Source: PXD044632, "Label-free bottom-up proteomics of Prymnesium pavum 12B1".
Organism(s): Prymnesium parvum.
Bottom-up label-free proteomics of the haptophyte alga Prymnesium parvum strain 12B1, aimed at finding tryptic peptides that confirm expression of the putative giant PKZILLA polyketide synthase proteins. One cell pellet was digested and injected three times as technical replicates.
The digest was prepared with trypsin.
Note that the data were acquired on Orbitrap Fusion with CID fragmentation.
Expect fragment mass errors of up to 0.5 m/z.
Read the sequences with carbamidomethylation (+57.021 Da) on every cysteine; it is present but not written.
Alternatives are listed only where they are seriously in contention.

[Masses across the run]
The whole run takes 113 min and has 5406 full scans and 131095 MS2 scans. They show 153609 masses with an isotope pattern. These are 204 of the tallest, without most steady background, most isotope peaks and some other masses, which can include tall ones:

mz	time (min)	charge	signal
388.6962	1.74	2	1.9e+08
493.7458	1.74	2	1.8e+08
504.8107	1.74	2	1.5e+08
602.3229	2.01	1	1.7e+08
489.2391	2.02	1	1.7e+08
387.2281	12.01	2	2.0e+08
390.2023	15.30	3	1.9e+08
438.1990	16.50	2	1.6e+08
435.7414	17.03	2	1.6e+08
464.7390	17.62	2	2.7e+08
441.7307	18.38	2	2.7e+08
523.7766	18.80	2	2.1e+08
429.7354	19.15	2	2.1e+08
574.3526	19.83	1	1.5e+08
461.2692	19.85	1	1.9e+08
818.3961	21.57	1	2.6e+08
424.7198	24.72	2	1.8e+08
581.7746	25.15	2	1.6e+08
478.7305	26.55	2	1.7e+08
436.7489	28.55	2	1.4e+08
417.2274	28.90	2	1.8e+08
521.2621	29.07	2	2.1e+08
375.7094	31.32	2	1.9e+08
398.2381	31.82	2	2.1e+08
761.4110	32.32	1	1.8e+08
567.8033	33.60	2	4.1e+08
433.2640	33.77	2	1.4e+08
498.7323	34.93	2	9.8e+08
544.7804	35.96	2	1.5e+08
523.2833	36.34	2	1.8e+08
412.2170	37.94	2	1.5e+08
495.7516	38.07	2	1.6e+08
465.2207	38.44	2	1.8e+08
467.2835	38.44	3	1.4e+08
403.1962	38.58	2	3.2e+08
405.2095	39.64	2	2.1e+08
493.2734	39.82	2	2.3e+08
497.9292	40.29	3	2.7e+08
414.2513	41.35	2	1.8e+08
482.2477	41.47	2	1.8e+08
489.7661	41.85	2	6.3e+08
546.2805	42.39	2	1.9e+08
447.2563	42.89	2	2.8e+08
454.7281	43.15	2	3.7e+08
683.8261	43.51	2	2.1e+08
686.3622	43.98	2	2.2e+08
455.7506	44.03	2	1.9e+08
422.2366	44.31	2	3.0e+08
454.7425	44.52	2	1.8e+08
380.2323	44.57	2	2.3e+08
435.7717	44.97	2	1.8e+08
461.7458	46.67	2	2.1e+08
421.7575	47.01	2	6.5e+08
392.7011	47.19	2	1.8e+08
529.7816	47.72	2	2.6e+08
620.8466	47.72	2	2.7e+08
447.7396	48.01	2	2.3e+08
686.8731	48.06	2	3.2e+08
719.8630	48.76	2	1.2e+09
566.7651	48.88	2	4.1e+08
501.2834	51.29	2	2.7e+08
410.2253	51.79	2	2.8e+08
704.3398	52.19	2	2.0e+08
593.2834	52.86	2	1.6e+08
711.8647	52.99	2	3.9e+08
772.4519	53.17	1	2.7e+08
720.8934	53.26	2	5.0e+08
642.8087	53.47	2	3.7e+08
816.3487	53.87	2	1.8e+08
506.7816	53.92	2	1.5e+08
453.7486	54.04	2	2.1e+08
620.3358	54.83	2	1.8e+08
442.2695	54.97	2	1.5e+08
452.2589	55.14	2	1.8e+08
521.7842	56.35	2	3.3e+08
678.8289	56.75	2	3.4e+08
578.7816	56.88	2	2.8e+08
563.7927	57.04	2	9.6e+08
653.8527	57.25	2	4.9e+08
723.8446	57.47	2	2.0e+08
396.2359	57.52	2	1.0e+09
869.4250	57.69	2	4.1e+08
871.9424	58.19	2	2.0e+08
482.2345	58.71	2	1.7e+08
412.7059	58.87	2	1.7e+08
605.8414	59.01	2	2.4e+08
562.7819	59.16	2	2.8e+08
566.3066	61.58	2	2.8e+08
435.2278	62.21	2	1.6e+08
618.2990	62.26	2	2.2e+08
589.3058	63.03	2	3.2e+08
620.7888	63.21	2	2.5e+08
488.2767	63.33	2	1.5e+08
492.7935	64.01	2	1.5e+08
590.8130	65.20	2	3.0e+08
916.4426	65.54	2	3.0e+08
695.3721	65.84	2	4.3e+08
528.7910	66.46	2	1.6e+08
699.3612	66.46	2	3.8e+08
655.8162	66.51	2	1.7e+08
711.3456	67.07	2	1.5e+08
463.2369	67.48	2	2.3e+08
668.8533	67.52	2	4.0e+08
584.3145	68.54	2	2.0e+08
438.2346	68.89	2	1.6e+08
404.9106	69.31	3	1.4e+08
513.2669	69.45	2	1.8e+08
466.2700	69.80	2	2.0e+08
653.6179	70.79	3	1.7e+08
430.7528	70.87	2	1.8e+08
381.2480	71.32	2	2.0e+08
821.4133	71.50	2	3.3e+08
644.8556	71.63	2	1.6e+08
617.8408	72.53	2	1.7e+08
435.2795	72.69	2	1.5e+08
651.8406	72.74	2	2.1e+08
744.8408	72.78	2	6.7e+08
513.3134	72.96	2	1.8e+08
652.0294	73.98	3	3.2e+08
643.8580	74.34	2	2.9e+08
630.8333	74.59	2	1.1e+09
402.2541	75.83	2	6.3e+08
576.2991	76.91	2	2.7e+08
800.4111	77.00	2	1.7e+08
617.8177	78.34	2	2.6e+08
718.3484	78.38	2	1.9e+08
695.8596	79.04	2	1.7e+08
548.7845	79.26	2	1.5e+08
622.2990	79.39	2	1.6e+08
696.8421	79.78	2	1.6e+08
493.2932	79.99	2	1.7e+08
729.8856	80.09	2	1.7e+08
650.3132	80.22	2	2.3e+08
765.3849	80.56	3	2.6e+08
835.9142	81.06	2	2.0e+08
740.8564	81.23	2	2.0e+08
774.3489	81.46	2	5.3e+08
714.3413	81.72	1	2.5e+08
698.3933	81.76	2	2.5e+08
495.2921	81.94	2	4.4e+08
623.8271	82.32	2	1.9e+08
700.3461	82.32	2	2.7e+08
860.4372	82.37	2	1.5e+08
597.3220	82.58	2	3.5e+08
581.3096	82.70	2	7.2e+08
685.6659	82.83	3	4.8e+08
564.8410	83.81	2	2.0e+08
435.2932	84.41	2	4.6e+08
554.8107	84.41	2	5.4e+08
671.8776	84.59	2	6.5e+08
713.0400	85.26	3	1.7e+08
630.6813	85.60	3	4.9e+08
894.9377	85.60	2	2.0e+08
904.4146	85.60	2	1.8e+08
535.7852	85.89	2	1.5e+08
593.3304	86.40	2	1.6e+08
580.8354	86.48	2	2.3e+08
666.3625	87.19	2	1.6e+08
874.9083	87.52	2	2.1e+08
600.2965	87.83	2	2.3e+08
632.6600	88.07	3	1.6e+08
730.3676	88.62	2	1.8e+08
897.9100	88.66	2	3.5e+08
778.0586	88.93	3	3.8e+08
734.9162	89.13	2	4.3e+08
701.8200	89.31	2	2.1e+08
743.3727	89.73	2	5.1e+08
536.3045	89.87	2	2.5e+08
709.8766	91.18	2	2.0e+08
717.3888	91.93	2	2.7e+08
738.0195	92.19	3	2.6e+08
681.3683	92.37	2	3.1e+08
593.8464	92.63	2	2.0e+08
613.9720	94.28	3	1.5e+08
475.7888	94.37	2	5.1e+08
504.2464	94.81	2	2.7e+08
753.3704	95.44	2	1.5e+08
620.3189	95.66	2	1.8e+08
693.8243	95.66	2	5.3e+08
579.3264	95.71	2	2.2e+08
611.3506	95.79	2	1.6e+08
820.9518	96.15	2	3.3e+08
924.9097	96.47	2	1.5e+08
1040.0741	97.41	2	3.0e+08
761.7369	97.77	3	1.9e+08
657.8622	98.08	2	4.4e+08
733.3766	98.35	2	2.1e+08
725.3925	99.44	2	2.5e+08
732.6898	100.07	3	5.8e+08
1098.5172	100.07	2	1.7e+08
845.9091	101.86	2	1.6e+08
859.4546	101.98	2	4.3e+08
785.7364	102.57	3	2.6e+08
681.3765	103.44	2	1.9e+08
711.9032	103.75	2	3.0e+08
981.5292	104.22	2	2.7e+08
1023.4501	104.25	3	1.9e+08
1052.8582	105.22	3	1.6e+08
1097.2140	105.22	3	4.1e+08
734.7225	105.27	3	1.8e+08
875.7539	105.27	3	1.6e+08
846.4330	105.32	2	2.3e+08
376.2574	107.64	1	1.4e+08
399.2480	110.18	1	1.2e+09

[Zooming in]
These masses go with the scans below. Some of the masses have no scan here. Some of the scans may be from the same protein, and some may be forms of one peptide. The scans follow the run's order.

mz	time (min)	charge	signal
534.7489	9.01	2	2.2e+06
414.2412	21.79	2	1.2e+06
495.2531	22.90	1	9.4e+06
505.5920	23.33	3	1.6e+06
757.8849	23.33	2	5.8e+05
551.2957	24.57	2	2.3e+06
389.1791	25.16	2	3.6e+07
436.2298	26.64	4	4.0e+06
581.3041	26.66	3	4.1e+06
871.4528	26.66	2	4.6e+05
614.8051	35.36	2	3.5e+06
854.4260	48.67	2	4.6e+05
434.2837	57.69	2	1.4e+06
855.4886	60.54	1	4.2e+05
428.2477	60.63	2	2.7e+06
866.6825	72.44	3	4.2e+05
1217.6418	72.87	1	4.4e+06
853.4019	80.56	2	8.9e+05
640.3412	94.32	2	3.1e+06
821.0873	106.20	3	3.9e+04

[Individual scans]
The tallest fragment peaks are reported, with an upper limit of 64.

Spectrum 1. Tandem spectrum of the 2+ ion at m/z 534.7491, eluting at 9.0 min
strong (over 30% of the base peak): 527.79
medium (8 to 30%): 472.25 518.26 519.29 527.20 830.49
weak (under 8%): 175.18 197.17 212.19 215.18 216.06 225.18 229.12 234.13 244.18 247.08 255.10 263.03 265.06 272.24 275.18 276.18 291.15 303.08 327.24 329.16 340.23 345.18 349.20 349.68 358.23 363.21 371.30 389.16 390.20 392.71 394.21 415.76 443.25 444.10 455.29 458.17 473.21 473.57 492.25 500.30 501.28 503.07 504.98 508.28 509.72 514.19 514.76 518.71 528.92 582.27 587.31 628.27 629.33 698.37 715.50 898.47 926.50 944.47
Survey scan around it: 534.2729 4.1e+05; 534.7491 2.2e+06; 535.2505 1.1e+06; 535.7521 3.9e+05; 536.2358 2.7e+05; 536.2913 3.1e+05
Putative IDs: no reliable match

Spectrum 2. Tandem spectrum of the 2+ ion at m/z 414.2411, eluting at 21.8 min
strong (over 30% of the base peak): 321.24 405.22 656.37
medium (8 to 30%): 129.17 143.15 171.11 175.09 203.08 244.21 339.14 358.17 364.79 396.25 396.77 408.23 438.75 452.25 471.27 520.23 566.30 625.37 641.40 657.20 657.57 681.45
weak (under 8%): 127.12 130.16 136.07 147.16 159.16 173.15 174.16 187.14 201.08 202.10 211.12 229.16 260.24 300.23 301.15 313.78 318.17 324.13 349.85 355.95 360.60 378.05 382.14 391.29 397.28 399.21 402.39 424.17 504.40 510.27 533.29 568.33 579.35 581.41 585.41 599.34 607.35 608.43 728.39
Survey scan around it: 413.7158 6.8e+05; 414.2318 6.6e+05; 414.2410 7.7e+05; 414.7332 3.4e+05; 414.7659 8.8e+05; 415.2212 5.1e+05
Putative IDs:
  VSHIMLK: 99%
Fragment assignments:
- 147.16: y1
- 260.24: y2
- 391.29: y3
- 504.40: y4
- 641.40: y5
- 321.24: y5²⁺
- 728.39: y6
- 364.79: y6²⁺
- 187.14: b2
- 324.13: b3
- 568.33: b5
- 681.45: b6
- 129.17: y1-H2O
- 159.16: a2
- 405.22: precursor-H2O²⁺

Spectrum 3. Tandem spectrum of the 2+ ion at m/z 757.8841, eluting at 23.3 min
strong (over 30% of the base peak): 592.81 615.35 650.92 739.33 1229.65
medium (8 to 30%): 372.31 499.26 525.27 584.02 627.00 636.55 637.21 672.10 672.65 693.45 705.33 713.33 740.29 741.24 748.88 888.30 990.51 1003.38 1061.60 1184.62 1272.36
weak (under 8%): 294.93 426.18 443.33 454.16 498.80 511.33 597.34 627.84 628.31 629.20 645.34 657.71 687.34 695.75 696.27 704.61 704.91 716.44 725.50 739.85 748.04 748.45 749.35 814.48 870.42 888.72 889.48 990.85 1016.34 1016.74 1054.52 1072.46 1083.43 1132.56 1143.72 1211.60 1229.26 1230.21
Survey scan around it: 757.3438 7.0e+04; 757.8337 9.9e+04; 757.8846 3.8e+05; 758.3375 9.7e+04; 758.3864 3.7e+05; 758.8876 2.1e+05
Putative IDs:
  DVAPAATSTEEAPKK: 99%
Fragment assignments:
- 372.31: y3
- 443.33: y4
- 990.51: y9
- 1061.60: y10
- 1132.56: y11
- 1229.65: y12
- 615.35: y12²⁺
- 650.92: y13²⁺
- 454.16: b5
- 525.27: b6
- 713.33: b8
- 814.48: b9
- 1072.46: b11
- 1211.60: y12-H2O
- 1054.52: b11-H2O
- 748.88: precursor-H2O²⁺

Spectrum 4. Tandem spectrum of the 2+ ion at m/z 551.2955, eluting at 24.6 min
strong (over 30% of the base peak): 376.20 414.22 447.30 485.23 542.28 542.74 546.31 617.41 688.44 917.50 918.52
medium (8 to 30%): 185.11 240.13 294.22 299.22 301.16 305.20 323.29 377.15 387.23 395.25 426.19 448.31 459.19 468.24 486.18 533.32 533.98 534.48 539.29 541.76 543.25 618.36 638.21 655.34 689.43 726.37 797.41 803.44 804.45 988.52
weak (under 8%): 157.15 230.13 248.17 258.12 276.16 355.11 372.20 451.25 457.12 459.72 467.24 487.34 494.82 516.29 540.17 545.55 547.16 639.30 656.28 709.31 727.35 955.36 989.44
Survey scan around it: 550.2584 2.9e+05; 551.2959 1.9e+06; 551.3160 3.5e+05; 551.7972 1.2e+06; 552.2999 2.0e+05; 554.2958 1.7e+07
Putative IDs:
  IANDAAVAAGTK: 99%
Fragment assignments:
- 248.17: y2
- 305.20: y3
- 376.20: y4
- 447.30: y5
- 546.31: y6
- 617.41: y7
- 688.44: y8
- 803.44: y9
- 917.50: y10
- 459.19: y10²⁺
- 988.52: y11
- 494.82: y11²⁺
- 185.11: b2
- 299.22: b3
- 414.22: b4
- 485.23: b5
- 655.34: b7
- 726.37: b8
- 797.41: b9
- 955.36: b11
- 230.13: y2-H2O
- 467.24: b5-H2O
- 468.24: b5-NH3
- 539.29: b6-NH3
- 709.31: b8-NH3
- 157.15: a2
- 542.74: precursor-H2O²⁺
- 377.15: y4 M+1
- 448.31: y5 M+1
- 486.18: b5 M+1
- 547.16: y6 M+1
- 618.36: y7 M+1
- 656.28: b7 M+1
- 689.43: y8 M+1
- 727.35: b8 M+1
- 804.45: y9 M+1
- 918.52: y10 M+1
- 989.44: y11 M+1

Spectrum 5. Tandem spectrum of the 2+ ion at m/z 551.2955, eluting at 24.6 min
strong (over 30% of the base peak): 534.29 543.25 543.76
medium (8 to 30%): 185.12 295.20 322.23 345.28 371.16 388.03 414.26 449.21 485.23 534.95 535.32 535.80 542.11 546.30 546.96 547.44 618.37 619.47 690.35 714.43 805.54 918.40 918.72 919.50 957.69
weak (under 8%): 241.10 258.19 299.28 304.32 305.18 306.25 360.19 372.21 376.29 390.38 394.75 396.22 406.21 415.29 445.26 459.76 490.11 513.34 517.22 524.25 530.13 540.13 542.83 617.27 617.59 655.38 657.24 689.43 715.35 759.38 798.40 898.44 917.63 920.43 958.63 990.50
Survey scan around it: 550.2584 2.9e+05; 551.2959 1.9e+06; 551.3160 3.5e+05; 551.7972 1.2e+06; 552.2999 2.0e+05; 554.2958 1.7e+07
The same precursor as scan 4 and at about the same time. The peaks in common include scan 4's b2, b3, b4, b5, b7, y4, y6 and y7.
Putative IDs:
  IANDAAVAAGTK: 90%
Fragment assignments:
- 376.29: y4
- 546.30: y6
- 617.27: y7
- 185.12: b2
- 299.28: b3
- 414.26: b4
- 485.23: b5
- 655.38: b7
- 396.22: b4-H2O
- 542.11: precursor-H2O²⁺
- 543.25: precursor-NH3²⁺

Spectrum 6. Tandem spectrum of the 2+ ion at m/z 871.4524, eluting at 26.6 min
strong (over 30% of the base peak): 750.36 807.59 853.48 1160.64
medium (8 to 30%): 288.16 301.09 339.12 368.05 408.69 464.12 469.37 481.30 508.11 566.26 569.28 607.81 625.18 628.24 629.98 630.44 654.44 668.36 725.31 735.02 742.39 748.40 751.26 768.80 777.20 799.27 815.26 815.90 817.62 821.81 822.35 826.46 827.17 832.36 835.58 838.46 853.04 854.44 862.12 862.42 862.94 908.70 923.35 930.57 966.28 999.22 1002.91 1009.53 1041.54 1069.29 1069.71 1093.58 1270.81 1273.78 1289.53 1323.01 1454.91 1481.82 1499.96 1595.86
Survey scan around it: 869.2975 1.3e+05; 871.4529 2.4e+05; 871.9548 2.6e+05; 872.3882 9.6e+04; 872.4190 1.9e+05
Putative IDs:
  GGKPELTEEQKQEIR: 90%
Fragment assignments:
- 288.16: y2
- 930.57: y7
- 1160.64: y9
- 1273.78: y10
- 1499.96: y12
- 750.36: y12²⁺
- 469.37: b5
- 1069.71: b10
- 1454.91: b13
- 1481.82: y12-H2O
- 1041.54: y8-H2O or a10
- 862.42: precursor-H2O²⁺

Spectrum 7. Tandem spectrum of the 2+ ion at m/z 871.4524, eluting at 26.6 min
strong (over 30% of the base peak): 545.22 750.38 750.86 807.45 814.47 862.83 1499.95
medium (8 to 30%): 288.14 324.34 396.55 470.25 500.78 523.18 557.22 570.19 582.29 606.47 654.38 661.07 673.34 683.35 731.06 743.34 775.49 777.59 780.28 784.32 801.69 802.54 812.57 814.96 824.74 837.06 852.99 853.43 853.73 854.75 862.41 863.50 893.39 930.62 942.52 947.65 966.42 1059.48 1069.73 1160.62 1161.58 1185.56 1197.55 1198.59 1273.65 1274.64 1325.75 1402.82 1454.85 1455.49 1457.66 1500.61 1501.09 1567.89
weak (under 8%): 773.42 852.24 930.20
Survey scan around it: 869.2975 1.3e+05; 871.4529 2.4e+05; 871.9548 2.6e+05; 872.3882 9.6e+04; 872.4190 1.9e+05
The same precursor as scan 6 and at about the same time. The peaks in common include scan 6's b10, b13, y2, y7, y9, y10, y12 and y12²⁺.
Putative IDs:
  GGKPELTEEQKQEIR: 99%
Fragment assignments:
- 288.14: y2
- 545.22: y4
- 673.34: y5
- 801.69: y6
- 930.62: y7
- 1059.48: y8
- 1160.62: y9
- 1273.65: y10
- 1402.82: y11
- 1499.95: y12
- 750.38: y12²⁺
- 814.47: y13²⁺
- 582.29: b6
- 683.35: b7
- 812.57: b8
- 1069.73: b10
- 1197.55: b11
- 1325.75: b12
- 1454.85: b13
- 1567.89: b14
- 862.83: precursor-H2O²⁺
- 802.54: y6 M+1
- 1161.58: y9 M+1
- 1198.59: b11 M+1
- 1274.64: y10 M+1

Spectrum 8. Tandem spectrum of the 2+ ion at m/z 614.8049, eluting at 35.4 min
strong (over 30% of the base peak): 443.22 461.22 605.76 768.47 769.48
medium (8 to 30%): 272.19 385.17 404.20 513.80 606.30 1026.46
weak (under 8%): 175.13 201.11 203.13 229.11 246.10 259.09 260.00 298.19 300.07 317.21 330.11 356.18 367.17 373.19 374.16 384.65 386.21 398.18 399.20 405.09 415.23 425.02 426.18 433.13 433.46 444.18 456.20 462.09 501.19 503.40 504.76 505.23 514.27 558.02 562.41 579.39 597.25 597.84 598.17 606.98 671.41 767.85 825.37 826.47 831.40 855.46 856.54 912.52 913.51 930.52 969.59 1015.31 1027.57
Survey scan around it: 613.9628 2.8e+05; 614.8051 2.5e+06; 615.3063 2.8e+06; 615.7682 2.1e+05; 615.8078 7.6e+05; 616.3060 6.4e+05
Putative IDs:
  AMGGGSPPAVSAAR: 99%
Fragment assignments:
- 404.20: y4
- 503.40: y5
- 671.41: y7
- 768.47: y8
- 385.17: y8²⁺
- 855.46: y9
- 969.59: y11
- 1026.46: y12
- 513.80: y12²⁺
- 579.39: y13²⁺
- 203.13: b2
- 374.16: b5
- 461.22: b6
- 825.37: b10
- 356.18: b5-H2O
- 443.22: b6-H2O
- 605.76: precursor-H2O²⁺
- 405.09: y4 M+1
- 462.09: b6 M+1
- 769.48: y8 M+1
- 826.47: b10 M+1
- 856.54: y9 M+1
- 1027.57: y12 M+1

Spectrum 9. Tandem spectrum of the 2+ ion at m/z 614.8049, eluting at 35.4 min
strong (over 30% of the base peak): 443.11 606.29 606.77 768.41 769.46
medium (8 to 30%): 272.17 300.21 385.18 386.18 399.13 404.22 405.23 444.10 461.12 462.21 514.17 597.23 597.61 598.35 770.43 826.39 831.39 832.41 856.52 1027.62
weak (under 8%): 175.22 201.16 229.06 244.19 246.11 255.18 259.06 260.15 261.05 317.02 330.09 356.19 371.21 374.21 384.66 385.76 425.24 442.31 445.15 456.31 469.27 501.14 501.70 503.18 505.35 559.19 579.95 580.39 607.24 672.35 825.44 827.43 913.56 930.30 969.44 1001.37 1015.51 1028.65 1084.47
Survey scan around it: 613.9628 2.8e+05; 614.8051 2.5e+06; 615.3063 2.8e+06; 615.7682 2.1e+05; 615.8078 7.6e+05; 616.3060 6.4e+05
Same precursor as scan 8 and at about the same time. Shared peaks include that scan's b6, b10, y4, y5, y8, y8²⁺, y11 and y12²⁺.
Putative IDs:
  AMGGGSPPAVSAAR: 99%
Fragment assignments:
- 246.11: y2
- 404.22: y4
- 503.18: y5
- 768.41: y8
- 385.18: y8²⁺
- 969.44: y11
- 514.17: y12²⁺
- 374.21: b5
- 461.12: b6
- 825.44: b10
- 229.06: y2-NH3
- 300.21: y3-NH3
- 356.19: b5-H2O
- 443.11: b6-H2O
- 606.77: precursor-NH3²⁺

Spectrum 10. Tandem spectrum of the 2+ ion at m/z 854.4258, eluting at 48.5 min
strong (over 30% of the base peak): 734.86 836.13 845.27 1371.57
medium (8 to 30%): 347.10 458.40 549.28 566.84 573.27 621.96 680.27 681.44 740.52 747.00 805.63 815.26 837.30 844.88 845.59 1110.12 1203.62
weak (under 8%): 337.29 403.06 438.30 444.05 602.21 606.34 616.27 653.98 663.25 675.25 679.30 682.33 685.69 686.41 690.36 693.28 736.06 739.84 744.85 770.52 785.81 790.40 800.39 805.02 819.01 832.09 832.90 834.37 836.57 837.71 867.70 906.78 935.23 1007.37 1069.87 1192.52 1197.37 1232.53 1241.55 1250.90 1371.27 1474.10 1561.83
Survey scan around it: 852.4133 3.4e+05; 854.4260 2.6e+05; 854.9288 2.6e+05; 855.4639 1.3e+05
Putative IDs:
  APAPPAPAEAASQSDISK: 99%
Fragment assignments:
- 347.10: y3
- 549.28: y5
- 1203.62: y12
- 1371.57: y14
- 686.41: y14²⁺
- 734.86: y15²⁺
- 770.52: y16²⁺
- 819.01: y17²⁺
- 337.29: b4
- 1561.83: b17
- 845.27: precursor-H2O²⁺

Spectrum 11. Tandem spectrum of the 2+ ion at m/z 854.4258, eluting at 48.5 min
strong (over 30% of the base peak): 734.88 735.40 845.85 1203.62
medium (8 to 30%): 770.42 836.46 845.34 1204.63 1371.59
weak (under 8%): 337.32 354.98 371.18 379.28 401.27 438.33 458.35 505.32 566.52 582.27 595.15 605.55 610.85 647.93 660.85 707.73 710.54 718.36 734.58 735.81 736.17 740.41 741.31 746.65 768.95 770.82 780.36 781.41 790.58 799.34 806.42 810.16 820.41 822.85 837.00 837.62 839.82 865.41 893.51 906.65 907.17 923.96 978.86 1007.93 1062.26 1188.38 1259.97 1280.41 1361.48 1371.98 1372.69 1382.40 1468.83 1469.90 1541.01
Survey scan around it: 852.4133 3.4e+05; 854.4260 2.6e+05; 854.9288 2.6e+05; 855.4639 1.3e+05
The same precursor as scan 10 and at about the same time. Shared peaks include scan 10's b4, y12, y14, y15²⁺ and y16²⁺.
Putative IDs:
  APAPPAPAEAASQSDISK: 90%
Fragment assignments:
- 1203.62: y12
- 1371.59: y14
- 1468.83: y15
- 734.88: y15²⁺
- 770.42: y16²⁺
- 337.32: b4
- 505.32: b6
- 845.85: precursor-H2O²⁺
- 1204.63: y12 M+1
- 1469.90: y15 M+1

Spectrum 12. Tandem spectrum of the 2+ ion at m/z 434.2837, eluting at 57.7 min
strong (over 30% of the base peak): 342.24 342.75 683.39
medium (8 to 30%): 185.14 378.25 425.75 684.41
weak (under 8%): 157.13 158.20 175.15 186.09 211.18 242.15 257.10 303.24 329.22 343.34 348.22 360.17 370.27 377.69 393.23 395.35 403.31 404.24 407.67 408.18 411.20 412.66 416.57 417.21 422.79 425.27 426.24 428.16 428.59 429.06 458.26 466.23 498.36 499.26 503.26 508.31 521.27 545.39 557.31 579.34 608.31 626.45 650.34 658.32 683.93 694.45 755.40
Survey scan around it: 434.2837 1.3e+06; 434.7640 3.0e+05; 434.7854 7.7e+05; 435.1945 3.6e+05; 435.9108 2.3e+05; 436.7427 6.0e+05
Putative IDs:
  LAPLLAAAK: 98%
Fragment assignments:
- 683.39: y7
- 342.24: y7²⁺
- 377.69: y8²⁺
- 185.14: b2
- 157.13: a2
- 425.27: precursor-H2O²⁺

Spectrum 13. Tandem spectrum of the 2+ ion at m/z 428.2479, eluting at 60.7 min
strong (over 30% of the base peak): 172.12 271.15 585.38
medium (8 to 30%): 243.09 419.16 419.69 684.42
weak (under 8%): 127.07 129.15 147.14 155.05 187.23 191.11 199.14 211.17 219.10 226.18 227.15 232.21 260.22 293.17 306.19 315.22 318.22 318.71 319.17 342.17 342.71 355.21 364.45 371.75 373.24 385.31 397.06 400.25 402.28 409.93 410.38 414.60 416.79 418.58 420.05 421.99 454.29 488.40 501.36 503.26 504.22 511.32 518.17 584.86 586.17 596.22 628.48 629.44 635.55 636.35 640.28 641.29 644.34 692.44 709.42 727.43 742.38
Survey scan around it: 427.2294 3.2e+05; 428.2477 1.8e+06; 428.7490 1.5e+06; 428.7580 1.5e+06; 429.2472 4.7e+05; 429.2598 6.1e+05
Putative IDs:
  GNVPDLLK: 99%
Fragment assignments:
- 147.14: y1
- 585.38: y5
- 684.42: y6
- 342.71: y6²⁺
- 172.12: b2
- 271.15: b3
- 709.42: b7
- 155.05: b2-NH3
- 243.09: a3 or y2-NH3
- 419.16: precursor-H2O²⁺

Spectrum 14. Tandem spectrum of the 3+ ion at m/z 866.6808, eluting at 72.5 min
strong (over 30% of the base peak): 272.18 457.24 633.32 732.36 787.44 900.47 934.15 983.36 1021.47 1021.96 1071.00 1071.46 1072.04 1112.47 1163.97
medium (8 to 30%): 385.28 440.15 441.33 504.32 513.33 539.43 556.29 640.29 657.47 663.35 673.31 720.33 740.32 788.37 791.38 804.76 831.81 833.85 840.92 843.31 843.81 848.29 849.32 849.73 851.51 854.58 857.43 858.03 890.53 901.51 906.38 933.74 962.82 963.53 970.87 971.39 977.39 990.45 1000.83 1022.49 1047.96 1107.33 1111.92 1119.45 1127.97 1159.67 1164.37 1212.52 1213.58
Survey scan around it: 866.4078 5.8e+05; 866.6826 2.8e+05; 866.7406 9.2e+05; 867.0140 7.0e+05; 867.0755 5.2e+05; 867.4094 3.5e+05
Putative IDs:
  SAFYGGHDAADEEEEEEVEEEAR: 90%
Fragment assignments:
- 504.32: y4
- 633.32: y5
- 732.36: y6
- 990.45: y8
- 1119.45: y9
- 720.33: b7
- 906.38: b9
- 977.39: b10
- 740.32: b14²⁺
- 804.76: b15²⁺
- 934.15: b17²⁺
- 983.36: b18²⁺
- 1047.96: b19²⁺
- 1112.47: b20²⁺
- 1212.52: b22²⁺
- 843.31: y7-H2O

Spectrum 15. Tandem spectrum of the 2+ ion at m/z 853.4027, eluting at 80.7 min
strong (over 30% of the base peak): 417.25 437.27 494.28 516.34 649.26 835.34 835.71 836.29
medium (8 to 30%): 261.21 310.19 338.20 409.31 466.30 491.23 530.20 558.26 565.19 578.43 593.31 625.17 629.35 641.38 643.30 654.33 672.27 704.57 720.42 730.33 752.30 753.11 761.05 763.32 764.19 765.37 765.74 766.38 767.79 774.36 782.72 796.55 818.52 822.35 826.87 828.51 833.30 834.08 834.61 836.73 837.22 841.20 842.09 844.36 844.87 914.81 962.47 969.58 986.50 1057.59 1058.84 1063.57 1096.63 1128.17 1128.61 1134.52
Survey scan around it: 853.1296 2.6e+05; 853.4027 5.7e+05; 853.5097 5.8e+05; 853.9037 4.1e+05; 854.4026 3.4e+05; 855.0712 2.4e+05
Putative IDs:
  NIESQAMVLAASNDDK: 99%
Fragment assignments:
- 491.23: y4
- 649.26: y6
- 720.42: y7
- 833.30: y8
- 417.25: y8²⁺
- 1063.57: y10
- 1134.52: y11
- 796.55: y15²⁺
- 643.30: b6
- 774.36: b7
- 986.50: b9
- 1057.59: b10
- 1128.61: b11
- 844.36: precursor-H2O²⁺

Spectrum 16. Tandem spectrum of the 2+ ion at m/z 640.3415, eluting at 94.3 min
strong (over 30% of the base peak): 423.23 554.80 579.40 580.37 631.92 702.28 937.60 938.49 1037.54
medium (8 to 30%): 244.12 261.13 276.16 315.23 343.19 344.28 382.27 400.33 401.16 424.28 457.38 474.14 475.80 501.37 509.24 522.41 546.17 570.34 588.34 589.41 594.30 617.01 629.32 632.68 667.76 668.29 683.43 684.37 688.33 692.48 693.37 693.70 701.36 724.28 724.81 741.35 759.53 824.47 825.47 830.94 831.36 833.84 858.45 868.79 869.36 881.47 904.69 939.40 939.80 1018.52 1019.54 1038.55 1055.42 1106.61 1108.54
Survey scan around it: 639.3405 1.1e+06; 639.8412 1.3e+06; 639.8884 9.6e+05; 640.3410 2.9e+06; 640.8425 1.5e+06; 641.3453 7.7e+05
Putative IDs:
  TAAVGGMLGVFTR: 99%
Fragment assignments:
- 276.16: y2
- 423.23: y3
- 522.41: y4
- 579.40: y5
- 692.48: y6
- 937.60: y9
- 554.80: y11²⁺
- 244.12: b3
- 343.19: b4
- 400.33: b5
- 457.38: b6
- 588.34: b7
- 701.36: b8
- 1018.52: y10-H2O
- 1019.54: y10-NH3
- 382.27: b5-H2O
- 570.34: b7-H2O
- 683.43: b8-H2O
- 315.23: a4

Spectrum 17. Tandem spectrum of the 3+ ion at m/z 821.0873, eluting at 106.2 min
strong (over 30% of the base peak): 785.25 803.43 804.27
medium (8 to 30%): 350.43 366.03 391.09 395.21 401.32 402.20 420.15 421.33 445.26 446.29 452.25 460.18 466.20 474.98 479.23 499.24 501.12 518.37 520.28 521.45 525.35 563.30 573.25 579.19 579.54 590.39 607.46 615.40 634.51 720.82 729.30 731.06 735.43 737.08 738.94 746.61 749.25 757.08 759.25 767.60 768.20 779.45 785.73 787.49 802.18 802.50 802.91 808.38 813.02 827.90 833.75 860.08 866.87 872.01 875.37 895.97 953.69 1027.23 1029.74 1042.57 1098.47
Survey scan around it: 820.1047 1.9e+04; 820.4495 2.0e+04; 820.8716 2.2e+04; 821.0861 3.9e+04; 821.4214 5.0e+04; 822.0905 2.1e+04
Putative IDs: no reliable match

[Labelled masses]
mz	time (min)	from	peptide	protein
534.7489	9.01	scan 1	not assigned	-
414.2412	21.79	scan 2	VSHIMLK	Peptidyl-prolyl cis-trans isomerase (A0AB34ITC5)
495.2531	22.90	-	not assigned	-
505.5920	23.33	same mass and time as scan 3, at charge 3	DVAPAATSTEEAPKK	tRNA-binding domain-containing protein (A0AB34J9X1)
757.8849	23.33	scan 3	DVAPAATSTEEAPKK	tRNA-binding domain-containing protein (A0AB34J9X1)
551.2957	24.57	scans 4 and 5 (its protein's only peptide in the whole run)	IANDAAVAAGTK	PIPK domain-containing protein (A0AB34JWD3) (rests on one peptide)
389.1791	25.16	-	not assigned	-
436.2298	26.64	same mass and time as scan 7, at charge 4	GGKPELTEEQKQEIR	EF-hand domain-containing protein (A0AB34IT87)
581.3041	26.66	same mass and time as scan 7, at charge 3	GGKPELTEEQKQEIR	EF-hand domain-containing protein (A0AB34IT87)
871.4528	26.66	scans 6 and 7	GGKPELTEEQKQEIR	EF-hand domain-containing protein (A0AB34IT87)
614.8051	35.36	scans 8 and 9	AMGGGSPPAVSAAR	tRNA-binding domain-containing protein (A0AB34J9X1)
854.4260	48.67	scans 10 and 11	APAPPAPAEAASQSDISK	tRNA-binding domain-containing protein (A0AB34J9X1)
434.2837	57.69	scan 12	LAPLLAAAK	Sas10 C-terminal domain-containing protein (A0AB34KDJ5)
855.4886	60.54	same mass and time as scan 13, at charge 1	GNVPDLLK	Peptidyl-prolyl cis-trans isomerase (A0AB34ITC5)
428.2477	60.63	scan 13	GNVPDLLK	Peptidyl-prolyl cis-trans isomerase (A0AB34ITC5)
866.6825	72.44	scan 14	SAFYGGHDAADEEEEEEVEEEAR	Sas10 C-terminal domain-containing protein (A0AB34KDJ5)
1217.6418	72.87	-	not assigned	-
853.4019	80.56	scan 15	NIESQAMVLAASNDDK	tRNA-binding domain-containing protein (A0AB34J9X1)
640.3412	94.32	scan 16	TAAVGGMLGVFTR	Peptidyl-prolyl cis-trans isomerase (A0AB34ITC5)
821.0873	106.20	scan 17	not assigned	-

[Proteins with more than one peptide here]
- Scans 2, 13 and 16: 3 peptides of Peptidyl-prolyl cis-trans isomerase (AB1Y20_008354, A0AB34ITC5). These scans cover residues 18-24, 65-77 and 128-135 of its 139 residues.
- Scans 3, 8, 9, 10, 11 and 15: 4 peptides of tRNA-binding domain-containing protein (AB1Y20_002728, A0AB34J9X1). These scans cover residues 160-188, 200-217 and 283-298 of its 377 residues.
- Scans 12 and 14: 2 peptides of Sas10 C-terminal domain-containing protein (AB1Y20_001827, A0AB34KDJ5). These scans cover residues 119-141 and 247-255 of its 682 residues.